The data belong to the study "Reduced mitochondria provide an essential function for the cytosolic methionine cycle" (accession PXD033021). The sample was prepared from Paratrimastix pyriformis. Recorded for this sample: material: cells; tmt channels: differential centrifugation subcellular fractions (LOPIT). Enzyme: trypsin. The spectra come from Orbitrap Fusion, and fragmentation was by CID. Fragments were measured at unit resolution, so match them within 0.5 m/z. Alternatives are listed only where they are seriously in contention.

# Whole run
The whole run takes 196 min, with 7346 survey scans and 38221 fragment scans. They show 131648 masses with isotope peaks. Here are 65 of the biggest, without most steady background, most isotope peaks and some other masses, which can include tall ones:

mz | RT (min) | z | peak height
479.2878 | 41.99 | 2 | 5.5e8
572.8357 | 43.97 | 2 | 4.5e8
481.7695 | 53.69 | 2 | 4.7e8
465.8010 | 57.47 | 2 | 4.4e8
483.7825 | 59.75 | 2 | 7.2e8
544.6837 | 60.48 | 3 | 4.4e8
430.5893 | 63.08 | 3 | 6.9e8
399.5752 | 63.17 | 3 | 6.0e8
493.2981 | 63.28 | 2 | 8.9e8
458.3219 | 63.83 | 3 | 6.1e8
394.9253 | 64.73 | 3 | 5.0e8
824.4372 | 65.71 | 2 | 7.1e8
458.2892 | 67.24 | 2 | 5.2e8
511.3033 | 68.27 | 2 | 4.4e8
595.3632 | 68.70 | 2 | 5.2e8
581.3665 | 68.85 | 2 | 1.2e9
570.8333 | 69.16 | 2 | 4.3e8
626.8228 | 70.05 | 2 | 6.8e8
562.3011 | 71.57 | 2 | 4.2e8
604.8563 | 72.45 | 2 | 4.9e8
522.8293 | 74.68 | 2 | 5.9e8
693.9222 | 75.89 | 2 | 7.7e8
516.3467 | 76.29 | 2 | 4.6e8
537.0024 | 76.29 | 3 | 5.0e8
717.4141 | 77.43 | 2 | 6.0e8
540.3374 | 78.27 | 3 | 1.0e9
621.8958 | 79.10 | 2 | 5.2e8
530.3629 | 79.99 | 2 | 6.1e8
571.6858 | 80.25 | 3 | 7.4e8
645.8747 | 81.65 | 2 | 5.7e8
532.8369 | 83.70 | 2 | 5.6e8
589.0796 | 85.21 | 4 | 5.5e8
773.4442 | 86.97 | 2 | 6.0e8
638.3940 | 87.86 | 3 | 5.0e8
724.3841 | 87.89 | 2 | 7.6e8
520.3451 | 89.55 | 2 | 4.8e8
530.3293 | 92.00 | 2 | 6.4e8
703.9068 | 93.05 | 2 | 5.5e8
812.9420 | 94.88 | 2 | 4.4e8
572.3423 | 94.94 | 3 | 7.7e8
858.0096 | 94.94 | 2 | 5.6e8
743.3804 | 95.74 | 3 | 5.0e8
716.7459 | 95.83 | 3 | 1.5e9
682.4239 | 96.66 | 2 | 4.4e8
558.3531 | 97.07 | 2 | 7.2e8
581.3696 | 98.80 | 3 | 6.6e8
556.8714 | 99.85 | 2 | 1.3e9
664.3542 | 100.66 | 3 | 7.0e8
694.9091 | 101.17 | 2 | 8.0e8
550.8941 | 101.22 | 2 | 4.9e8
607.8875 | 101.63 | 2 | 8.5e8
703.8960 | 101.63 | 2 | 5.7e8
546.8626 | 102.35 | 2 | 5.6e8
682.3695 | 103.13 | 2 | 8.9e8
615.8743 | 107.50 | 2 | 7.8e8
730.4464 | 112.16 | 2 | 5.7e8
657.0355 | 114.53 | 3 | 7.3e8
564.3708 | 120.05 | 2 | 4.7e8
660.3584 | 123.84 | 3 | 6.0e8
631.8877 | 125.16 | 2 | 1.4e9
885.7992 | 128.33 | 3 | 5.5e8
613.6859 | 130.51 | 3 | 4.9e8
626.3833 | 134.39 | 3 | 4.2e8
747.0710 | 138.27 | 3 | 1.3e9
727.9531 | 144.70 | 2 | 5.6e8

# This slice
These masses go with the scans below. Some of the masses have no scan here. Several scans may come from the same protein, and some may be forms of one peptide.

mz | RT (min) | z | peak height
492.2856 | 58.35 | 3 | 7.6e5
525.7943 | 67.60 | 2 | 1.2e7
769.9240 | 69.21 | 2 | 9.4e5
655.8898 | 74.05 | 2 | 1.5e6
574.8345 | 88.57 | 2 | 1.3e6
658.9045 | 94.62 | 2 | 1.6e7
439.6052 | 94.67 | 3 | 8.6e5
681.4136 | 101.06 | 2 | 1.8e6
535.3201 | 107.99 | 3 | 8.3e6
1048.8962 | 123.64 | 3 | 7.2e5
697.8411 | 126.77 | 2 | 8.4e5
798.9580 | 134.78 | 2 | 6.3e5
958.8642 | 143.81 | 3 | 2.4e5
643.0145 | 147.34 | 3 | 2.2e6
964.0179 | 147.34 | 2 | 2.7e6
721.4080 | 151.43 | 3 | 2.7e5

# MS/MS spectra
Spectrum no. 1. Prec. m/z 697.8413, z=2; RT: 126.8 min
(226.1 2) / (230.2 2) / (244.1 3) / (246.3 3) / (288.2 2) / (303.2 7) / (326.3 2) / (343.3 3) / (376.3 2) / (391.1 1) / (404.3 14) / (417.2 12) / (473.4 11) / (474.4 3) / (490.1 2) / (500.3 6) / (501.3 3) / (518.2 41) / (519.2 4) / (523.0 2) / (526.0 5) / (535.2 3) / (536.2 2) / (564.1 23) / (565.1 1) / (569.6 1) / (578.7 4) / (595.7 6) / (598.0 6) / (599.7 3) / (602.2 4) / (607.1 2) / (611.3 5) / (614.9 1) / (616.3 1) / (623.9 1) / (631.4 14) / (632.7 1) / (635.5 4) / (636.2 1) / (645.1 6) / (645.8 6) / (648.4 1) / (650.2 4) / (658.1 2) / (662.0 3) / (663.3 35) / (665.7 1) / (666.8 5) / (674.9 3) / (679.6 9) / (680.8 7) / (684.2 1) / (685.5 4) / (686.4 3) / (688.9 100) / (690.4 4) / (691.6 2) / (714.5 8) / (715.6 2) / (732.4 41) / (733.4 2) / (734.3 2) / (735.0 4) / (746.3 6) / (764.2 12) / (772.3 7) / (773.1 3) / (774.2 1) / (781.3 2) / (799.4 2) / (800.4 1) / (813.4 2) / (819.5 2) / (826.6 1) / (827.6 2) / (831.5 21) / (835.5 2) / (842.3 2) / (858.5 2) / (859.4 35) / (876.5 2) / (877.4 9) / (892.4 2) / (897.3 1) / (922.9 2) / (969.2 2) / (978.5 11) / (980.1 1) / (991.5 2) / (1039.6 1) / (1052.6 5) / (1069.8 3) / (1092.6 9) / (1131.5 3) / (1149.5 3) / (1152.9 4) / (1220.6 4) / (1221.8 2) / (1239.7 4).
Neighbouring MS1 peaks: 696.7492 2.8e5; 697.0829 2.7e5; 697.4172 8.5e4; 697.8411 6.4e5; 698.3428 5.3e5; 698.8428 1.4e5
Ranking:
1. [+42.0106]-MNEFVTLNTGAR - near certain
Fragment ions:
246.3	y(2)
303.2	y(3)
404.3	y(4)
518.2	y(5)
631.4	y(6)
732.4	y(7)
831.5	y(8)
978.5	y(9)
417.2	b(3)
564.1	b(4)
663.3	b(5)
764.2	b(6)
877.4	b(7)
1092.6	b(9)
1149.5	b(10)
1220.6	b(11)
500.3	y(5)-H2O
813.4	y(8)-H2O
746.3	b(6)-H2O
859.4	b(7)-H2O
1131.5	b(10)-H2O
688.9	precursor-H2O++
519.2	y(5) isotope
565.1	b(4) isotope
733.4	y(7) isotope

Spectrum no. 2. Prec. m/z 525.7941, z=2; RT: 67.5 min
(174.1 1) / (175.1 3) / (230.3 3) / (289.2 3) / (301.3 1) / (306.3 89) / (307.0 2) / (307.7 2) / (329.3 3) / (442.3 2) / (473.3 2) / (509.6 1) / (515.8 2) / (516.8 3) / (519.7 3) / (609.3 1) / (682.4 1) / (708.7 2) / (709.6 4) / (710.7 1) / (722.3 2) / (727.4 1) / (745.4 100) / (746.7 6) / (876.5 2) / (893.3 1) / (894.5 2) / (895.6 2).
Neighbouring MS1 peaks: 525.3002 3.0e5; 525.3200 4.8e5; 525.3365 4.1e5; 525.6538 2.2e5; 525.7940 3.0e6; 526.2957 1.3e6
Ranking:
1. [+229.1629]-VLSTDMR - likely
Fragment ions:
175.1	y(1)
306.3	y(2)
722.3	y(6)
329.3	b(1)
442.3	b(2)
745.4	b(5)
876.5	b(6)
289.2	y(2)-NH3
727.4	b(5)-H2O
516.8	precursor-H2O++

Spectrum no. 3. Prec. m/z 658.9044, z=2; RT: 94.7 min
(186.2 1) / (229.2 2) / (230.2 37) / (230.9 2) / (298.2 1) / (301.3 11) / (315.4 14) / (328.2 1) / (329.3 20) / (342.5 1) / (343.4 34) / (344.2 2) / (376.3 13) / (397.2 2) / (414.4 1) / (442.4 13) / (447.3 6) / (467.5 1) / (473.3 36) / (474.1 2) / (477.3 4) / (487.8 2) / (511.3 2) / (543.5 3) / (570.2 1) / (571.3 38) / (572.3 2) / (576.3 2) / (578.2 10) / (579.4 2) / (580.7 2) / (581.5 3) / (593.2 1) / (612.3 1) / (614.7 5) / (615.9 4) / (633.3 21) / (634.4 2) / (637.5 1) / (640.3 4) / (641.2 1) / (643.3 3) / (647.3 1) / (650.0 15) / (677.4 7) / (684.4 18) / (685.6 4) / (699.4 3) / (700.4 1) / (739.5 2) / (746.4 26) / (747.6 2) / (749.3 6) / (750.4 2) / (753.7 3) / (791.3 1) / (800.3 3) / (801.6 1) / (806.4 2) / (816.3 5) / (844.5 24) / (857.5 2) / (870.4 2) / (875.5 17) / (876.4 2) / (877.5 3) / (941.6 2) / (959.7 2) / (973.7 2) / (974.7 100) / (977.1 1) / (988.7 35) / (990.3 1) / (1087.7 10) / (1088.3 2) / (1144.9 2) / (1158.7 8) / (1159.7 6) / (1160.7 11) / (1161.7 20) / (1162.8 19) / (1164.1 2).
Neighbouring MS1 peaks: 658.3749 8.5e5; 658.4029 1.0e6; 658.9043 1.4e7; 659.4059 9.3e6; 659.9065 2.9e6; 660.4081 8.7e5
Ranking:
1. [+229.1629]-VLEIC[+57.0215]PK[+229.1629] - near certain
Fragment ions:
376.3	y(1)
473.3	y(2)
633.3	y(3)
746.4	y(4)
875.5	y(5)
988.7	y(6)
329.3	b(1)
442.4	b(2)
571.3	b(3)
684.4	b(4)
844.5	b(5)
941.6	b(6)
857.5	y(5)-H2O
301.3	a(1)
543.5	a(3)
650.0	precursor-H2O++
572.3	b(3) isotope
634.4	y(3) isotope
685.6	b(4) isotope
876.4	y(5) isotope

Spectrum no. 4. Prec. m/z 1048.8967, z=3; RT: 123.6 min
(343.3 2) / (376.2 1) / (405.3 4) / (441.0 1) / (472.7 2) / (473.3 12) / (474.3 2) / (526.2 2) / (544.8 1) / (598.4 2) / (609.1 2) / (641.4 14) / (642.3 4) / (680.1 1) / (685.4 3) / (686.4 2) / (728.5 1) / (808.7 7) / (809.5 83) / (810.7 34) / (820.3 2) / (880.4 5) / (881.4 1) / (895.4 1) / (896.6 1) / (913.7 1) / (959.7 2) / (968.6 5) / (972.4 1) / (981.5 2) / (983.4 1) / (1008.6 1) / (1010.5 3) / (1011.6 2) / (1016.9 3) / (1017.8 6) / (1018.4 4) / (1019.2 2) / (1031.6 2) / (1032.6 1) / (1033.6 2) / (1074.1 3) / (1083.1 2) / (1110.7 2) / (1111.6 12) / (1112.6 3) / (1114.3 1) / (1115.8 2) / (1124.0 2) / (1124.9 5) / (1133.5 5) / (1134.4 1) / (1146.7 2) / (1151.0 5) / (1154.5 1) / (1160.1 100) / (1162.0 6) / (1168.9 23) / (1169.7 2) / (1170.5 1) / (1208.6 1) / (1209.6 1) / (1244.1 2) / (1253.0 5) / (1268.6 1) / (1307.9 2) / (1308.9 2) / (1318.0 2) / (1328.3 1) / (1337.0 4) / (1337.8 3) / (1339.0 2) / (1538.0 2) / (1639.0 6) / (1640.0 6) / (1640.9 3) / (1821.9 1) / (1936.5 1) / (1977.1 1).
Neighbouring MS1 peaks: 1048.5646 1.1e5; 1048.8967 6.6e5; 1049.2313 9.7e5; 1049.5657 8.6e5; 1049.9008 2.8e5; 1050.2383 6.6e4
Ranking:
1. [+229.1629]-LPASSPLDTPVDDTPAEVETAPAPAPK[+229.1629] - near certain
Fragment ions:
473.3	y(2)
641.4	y(4)
809.5	y(6)
405.3	y(6)++
880.4	y(7)
981.5	y(8)
1017.8	y(18)++
343.3	b(1)
685.4	b(5)
1010.5	b(8)
1111.6	b(9)
1639.0	b(14)
968.6	b(17)++
1168.9	b(21)++
1308.9	y(24)-H2O++
1124.0	b(20)-H2O++
474.3	y(2) isotope
642.3	y(4) isotope
686.4	b(5) isotope
810.7	y(6) isotope
881.4	y(7) isotope
1011.6	b(8) isotope
1112.6	b(9) isotope
1640.0	b(14) isotope

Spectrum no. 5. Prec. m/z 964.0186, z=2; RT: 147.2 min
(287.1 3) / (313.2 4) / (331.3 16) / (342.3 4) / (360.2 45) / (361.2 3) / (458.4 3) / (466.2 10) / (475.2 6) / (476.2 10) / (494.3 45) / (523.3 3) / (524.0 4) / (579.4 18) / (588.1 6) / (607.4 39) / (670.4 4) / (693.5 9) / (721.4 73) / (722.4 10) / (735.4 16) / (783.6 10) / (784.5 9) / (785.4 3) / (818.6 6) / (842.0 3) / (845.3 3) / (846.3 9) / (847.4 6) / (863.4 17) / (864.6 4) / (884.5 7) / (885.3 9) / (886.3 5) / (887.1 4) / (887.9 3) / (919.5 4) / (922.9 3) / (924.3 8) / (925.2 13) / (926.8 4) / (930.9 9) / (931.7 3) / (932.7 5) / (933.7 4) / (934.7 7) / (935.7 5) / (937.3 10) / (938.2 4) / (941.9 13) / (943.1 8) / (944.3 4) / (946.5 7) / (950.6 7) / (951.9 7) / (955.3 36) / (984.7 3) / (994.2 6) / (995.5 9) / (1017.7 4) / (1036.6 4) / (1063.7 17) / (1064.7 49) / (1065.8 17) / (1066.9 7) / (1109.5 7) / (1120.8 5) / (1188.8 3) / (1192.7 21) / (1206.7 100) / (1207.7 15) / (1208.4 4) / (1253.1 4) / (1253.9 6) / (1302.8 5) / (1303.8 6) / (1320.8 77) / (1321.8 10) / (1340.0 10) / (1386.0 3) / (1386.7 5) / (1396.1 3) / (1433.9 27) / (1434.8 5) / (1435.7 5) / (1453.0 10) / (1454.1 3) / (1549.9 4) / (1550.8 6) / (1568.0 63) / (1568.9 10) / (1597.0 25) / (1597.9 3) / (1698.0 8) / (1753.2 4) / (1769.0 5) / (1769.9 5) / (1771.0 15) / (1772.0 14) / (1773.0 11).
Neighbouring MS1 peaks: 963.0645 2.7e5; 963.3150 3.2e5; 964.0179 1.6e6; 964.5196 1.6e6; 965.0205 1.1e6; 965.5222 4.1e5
Ranking:
1. [+229.1629]-TYINPFVQFIDQGR - near certain
Fragment ions:
360.2	y(3)
475.2	y(4)
735.4	y(6)
863.4	y(7)
1206.7	y(10)
1320.8	y(11)
1433.9	y(12)
1597.0	y(13)
331.3	b(1)
494.3	b(2)
607.4	b(3)
721.4	b(4)
818.6	b(5)
1064.7	b(7)
1192.7	b(8)
1340.0	b(9)
1453.0	b(10)
1568.0	b(11)
342.3	y(3)-H2O
1188.8	y(10)-H2O
1302.8	y(11)-H2O
1303.8	y(11)-NH3
476.2	b(2)-H2O
1549.9	b(11)-H2O
1550.8	b(11)-NH3
466.2	a(2)
579.4	a(3)
693.5	a(4)
1036.6	a(7)
955.3	precursor-H2O++
361.2	y(3) isotope
722.4	b(4) isotope
864.6	y(7) isotope
1065.8	b(7) isotope
1207.7	y(10) isotope
1454.1	b(10) isotope
1568.9	b(11) isotope
1597.9	y(13) isotope

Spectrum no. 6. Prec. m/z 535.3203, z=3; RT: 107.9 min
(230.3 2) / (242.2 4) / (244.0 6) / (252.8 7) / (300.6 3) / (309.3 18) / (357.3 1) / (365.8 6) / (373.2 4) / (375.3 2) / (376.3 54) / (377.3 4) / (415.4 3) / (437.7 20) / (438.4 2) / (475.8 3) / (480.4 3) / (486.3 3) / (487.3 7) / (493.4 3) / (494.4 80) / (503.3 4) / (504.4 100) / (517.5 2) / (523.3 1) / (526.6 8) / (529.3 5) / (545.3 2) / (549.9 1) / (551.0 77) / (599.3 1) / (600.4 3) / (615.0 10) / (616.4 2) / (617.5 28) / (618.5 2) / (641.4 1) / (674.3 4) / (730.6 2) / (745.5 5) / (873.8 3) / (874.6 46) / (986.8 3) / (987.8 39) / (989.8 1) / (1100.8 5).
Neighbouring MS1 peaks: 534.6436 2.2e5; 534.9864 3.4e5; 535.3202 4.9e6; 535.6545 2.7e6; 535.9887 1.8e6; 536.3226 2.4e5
Ranking: unidentified

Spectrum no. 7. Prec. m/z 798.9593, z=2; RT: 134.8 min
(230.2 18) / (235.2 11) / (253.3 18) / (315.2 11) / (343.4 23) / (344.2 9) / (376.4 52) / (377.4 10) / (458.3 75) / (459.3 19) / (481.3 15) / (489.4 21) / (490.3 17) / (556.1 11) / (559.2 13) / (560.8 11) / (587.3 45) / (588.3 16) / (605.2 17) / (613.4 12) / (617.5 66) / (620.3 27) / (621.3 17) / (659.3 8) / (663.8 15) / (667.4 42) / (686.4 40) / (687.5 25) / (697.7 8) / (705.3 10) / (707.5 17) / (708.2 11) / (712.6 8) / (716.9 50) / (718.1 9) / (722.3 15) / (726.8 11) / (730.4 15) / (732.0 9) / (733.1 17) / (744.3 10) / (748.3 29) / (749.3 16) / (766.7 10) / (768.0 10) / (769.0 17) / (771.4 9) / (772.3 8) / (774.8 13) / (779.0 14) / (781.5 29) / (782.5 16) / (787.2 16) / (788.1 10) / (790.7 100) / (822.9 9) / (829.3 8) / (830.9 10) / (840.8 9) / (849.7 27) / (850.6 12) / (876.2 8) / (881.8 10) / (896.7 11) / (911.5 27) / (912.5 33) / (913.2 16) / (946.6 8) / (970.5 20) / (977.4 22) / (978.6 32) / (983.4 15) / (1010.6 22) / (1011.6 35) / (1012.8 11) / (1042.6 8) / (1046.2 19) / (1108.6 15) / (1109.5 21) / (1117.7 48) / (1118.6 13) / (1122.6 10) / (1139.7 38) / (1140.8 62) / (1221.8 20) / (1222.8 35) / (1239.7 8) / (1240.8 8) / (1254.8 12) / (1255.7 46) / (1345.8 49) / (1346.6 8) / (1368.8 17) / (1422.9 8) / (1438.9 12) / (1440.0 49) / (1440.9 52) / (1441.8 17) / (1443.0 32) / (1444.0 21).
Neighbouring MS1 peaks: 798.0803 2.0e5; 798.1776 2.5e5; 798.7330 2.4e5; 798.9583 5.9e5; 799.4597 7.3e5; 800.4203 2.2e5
Ranking:
1. [+229.1629]-IDEVYQMLK[+229.1629] - near certain
Fragment ions:
376.4	y(1)
489.4	y(2)
620.3	y(3)
748.3	y(4)
911.5	y(5)
1010.6	y(6)
1139.7	y(7)
1254.8	y(8)
343.4	b(1)
458.3	b(2)
587.3	b(3)
686.4	b(4)
977.4	b(6)
1108.6	b(7)
1221.8	b(8)
1122.6	y(7)-NH3
315.2	a(1)
559.2	a(3)
377.4	y(1) isotope
459.3	b(2) isotope
588.3	b(3) isotope
749.3	y(4) isotope

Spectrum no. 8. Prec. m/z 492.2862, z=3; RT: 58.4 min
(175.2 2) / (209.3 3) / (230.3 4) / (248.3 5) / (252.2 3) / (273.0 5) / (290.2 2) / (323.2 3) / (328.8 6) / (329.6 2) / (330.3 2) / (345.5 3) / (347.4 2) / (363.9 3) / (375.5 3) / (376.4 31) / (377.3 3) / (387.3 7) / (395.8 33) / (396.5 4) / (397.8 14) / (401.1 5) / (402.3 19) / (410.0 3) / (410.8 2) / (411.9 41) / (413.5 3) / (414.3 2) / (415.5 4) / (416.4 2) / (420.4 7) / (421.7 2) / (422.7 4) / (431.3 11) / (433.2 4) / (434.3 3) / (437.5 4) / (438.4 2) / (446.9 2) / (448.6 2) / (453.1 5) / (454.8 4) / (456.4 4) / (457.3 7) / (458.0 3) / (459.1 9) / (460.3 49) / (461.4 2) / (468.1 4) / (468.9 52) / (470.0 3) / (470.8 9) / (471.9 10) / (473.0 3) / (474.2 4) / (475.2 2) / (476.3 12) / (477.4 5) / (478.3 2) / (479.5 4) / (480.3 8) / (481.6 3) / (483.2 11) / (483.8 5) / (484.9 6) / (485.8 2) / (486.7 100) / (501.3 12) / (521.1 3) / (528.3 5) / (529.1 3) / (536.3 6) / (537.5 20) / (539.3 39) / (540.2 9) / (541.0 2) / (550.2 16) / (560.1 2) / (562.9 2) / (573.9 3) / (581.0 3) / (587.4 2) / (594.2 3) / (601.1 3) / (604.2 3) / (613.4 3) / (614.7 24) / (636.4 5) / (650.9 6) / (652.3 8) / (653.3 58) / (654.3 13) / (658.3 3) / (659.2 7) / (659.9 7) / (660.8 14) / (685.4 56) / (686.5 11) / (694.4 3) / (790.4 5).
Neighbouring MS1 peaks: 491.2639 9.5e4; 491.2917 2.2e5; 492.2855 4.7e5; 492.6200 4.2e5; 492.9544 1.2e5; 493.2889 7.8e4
Ranking:
1. [+229.1629]-GDVIAHNYK[+229.1629] - near certain
Fragment ions:
376.4	y(1)
539.3	y(2)
653.3	y(3)
790.4	y(4)
395.8	y(4)++
431.3	y(5)++
537.5	y(7)++
402.3	b(2)
501.3	b(3)
685.4	b(5)
411.9	b(6)++
468.9	b(7)++
550.2	b(8)++
483.2	b(3)-H2O
486.7	precursor-H2O+++
377.3	y(1) isotope
540.2	y(2) isotope
654.3	y(3) isotope
686.5	b(5) isotope

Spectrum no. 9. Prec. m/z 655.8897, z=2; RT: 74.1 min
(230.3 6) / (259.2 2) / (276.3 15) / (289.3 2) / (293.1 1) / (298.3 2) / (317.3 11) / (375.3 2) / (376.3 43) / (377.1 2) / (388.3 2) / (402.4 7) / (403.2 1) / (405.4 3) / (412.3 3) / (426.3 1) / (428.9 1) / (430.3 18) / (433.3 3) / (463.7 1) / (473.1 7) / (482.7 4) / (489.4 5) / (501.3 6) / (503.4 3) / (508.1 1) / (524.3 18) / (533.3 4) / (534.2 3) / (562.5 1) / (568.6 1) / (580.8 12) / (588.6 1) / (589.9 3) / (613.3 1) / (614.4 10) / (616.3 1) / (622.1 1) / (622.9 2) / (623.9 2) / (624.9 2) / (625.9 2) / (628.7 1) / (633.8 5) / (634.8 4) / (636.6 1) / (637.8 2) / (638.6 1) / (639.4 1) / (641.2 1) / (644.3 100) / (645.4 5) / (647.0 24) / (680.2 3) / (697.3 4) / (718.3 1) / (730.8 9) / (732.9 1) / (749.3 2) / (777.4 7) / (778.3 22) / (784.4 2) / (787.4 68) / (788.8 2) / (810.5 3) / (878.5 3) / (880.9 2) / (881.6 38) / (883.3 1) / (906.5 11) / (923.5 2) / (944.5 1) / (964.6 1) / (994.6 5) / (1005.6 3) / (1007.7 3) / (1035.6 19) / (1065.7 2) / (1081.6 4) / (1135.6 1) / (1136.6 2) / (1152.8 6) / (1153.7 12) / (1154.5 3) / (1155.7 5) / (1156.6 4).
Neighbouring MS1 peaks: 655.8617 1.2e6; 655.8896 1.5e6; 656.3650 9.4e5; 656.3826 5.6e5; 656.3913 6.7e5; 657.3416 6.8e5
Ranking:
1. [+229.1629]-SIPSYTGK[+229.1629] - near certain
Fragment ions:
376.3	y(1)
433.3	y(2)
697.3	y(4)
881.6	y(6)
994.6	y(7)
317.3	b(1)
430.3	b(2)
614.4	b(4)
777.4	b(5)
878.5	b(6)
412.3	b(2)-H2O
289.3	a(1)
402.4	a(2)
647.0	precursor-H2O++

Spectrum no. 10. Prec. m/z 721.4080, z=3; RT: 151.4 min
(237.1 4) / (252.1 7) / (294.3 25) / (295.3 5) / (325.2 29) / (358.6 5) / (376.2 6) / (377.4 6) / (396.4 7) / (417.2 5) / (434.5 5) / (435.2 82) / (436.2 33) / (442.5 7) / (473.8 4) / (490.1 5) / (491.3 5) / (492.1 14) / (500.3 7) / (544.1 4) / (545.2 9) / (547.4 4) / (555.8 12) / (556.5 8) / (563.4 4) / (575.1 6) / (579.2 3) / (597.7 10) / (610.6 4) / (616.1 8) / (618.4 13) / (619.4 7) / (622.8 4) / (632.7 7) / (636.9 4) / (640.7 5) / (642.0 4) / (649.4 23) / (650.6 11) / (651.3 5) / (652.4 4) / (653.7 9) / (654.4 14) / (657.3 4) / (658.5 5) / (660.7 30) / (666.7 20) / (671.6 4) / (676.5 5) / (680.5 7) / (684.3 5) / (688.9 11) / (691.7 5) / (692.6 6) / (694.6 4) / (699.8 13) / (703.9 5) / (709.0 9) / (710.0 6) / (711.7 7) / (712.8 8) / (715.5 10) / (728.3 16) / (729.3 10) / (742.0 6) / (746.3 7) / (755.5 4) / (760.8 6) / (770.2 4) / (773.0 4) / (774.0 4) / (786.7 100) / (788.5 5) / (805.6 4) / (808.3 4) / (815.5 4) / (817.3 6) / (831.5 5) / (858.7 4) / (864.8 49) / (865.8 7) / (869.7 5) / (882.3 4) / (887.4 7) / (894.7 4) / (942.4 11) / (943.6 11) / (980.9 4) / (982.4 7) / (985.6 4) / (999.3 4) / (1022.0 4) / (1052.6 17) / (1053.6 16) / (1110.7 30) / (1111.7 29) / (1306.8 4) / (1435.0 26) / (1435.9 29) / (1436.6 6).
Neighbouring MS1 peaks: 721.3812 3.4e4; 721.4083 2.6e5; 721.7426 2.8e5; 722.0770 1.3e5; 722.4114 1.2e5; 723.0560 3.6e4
Ranking:
1. [+229.1629]-TVDAVAPVQPVQPPVPTAF - near certain
Fragment ions:
237.1	y(2)
435.2	y(4)
728.3	y(7)
1052.6	y(10)
545.2	b(3)
715.5	b(5)
786.7	b(6)
492.1	b(8)++
1110.7	b(9)
555.8	b(9)++
1306.8	b(11)
653.7	b(11)++
1435.0	b(12)
864.8	b(15)++
417.2	y(4)-H2O
709.0	b(12)-H2O++
436.2	y(4) isotope
729.3	y(7) isotope
1435.9	b(12) isotope

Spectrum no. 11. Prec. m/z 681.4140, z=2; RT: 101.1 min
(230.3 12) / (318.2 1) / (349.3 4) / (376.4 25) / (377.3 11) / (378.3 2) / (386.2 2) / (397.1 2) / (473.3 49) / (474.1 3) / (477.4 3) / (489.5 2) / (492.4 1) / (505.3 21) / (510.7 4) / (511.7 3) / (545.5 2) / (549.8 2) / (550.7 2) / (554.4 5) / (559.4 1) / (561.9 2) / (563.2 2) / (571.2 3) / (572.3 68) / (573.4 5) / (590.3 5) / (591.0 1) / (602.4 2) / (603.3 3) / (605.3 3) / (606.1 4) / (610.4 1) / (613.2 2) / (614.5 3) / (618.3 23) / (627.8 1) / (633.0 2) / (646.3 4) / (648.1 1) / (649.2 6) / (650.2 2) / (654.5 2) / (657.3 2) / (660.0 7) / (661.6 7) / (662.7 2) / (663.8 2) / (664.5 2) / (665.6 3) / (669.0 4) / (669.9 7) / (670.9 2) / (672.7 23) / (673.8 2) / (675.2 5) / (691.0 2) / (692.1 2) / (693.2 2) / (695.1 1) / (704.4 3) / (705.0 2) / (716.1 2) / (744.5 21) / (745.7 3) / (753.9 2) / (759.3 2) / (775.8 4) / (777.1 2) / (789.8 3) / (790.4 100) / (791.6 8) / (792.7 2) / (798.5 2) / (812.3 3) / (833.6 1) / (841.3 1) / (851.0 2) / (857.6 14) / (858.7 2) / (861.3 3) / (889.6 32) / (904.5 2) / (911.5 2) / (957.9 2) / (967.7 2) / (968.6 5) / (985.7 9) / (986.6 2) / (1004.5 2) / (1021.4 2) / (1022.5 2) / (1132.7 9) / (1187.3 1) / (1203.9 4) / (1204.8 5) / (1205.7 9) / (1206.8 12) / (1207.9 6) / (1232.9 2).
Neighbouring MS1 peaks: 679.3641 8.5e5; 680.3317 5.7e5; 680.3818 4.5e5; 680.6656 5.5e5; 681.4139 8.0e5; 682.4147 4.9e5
Ranking:
1. [+229.1629]-FQLGDVPK[+229.1629] - near certain
Fragment ions:
376.4	y(1)
473.3	y(2)
572.3	y(3)
744.5	y(5)
857.6	y(6)
985.7	y(7)
505.3	b(2)
618.3	b(3)
790.4	b(5)
889.6	b(6)
554.4	y(3)-H2O
967.7	y(7)-H2O
349.3	a(1)
477.4	a(2)
672.7	precursor-H2O++
573.4	y(3) isotope
745.7	y(5) isotope
791.6	b(5) isotope
858.7	y(6) isotope

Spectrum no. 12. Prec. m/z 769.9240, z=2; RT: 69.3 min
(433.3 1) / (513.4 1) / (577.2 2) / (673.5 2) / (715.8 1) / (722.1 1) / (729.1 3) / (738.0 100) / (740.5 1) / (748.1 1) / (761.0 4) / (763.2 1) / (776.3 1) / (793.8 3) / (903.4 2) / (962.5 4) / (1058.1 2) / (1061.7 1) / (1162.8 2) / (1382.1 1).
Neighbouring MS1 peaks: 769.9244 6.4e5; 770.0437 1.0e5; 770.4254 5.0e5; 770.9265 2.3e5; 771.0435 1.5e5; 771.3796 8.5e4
Ranking:
1. [+229.1629]-M[+15.9949]TVWTNQGK[+229.1629] - very likely
Fragment ions:
433.3	y(2)
962.5	y(6)
761.0	precursor-H2O++

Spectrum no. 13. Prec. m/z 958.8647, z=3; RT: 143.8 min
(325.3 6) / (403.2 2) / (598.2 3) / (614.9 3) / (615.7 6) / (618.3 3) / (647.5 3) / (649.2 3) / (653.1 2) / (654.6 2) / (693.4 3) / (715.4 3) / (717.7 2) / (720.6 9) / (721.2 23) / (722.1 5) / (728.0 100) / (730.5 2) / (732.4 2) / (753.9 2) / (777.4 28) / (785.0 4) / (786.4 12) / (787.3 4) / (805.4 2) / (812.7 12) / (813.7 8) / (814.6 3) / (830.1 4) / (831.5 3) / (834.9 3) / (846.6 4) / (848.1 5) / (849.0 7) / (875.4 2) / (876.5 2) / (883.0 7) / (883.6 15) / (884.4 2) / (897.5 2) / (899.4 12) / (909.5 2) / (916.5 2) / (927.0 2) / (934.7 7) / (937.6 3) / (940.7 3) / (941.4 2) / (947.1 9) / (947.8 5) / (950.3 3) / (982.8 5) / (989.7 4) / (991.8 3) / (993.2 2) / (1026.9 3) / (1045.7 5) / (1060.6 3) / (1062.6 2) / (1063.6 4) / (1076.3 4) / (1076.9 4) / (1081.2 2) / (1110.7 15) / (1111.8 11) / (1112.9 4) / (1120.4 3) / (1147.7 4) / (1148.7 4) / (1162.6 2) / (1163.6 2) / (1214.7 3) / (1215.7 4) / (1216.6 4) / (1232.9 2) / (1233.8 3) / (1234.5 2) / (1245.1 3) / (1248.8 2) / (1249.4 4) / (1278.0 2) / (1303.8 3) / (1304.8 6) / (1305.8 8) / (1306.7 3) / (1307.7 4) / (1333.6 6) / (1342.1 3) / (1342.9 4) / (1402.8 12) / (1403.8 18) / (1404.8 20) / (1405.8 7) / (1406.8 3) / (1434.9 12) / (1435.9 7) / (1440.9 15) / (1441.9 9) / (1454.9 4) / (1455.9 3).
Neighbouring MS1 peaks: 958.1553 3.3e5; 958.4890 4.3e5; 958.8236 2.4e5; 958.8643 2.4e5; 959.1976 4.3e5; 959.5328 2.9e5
Against scan 10, this peptide measures about 712.37 Da heavier. The peaks in common include scan 10's b(6), b(9) and b(12). Moved by the same mass: that scan's y(4) to 1147.7 (y(11) here), y(7) to 1440.9 (y(14) here).
Ranking:
1. [+229.1629]-TVDAVAPVQPVQPPVPTAFTGGLPMR - very likely
Fragment ions:
403.2	y(3)
1147.7	y(11)
1440.9	y(14)
721.2	y(14)++
785.0	y(15)++
947.1	y(18)++
786.4	b(6)
883.6	b(7)
982.8	b(8)
1110.7	b(9)
1434.9	b(12)
787.3	b(6) isotope
884.4	b(7) isotope
1111.8	b(9) isotope
1148.7	y(11) isotope
1435.9	b(12) isotope
1441.9	y(14) isotope

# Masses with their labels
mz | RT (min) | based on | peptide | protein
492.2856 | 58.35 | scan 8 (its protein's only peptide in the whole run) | [+229.1629]-GDVIAHNYK[+229.1629] | Uncharacterized protein (A0ABQ8U576) (rests on one peptide)
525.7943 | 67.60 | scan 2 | [+229.1629]-VLSTDMR (uncertain) | DUF302 domain-containing protein (A0ABQ8UTE0), if the peptide is right
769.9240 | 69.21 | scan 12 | [+229.1629]-M[+15.9949]TVWTNQGK[+229.1629] | DUF302 domain-containing protein (A0ABQ8UTE0)
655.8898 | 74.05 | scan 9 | [+229.1629]-SIPSYTGK[+229.1629] | Centrosomal protein of 44 kDa (A0ABQ8UJJ3)
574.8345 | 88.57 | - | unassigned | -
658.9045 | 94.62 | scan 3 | [+229.1629]-VLEIC[+57.0215]PK[+229.1629] | Uncharacterized protein (A0ABQ8UA87)
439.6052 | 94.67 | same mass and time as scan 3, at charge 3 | [+229.1629]-VLEIC[+57.0215]PK[+229.1629] | Uncharacterized protein (A0ABQ8UA87)
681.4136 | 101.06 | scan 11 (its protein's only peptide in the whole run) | [+229.1629]-FQLGDVPK[+229.1629] | non-specific serine/threonine protein kinase (A0ABQ8UJK8) (rests on one peptide)
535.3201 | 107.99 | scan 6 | unassigned | -
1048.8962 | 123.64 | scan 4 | [+229.1629]-LPASSPLDTPVDDTPAEVETAPAPAPK[+229.1629] | Uncharacterized protein (A0ABQ8UEZ3)
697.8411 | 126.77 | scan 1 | [+42.0106]-MNEFVTLNTGAR | Aldose reductase A (A0ABQ8UHV1)
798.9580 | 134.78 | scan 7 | [+229.1629]-IDEVYQMLK[+229.1629] | Centrosomal protein of 44 kDa (A0ABQ8UJJ3)
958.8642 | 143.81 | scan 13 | [+229.1629]-TVDAVAPVQPVQPPVPTAFTGGLPMR | Uncharacterized protein (A0ABQ8UA87)
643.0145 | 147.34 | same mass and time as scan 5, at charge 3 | [+229.1629]-TYINPFVQFIDQGR | Uncharacterized protein (A0ABQ8UA87)
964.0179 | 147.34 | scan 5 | [+229.1629]-TYINPFVQFIDQGR | Uncharacterized protein (A0ABQ8UA87)
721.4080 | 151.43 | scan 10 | [+229.1629]-TVDAVAPVQPVQPPVPTAF | Uncharacterized protein (A0ABQ8UA87)

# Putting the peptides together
- Scans 3, 5, 10 and 13: 4 peptides of Uncharacterized protein (PAPYR_8662, A0ABQ8UA87). These scans cover residues 830-855, 959-965 and 1029-1042 of its 1223 residues.
- Scans 7 and 9: 2 peptides of Centrosomal protein of 44 kDa (PAPYR_4706, A0ABQ8UJJ3). These scans cover residues 37-45 and 443-450 of its 609 residues.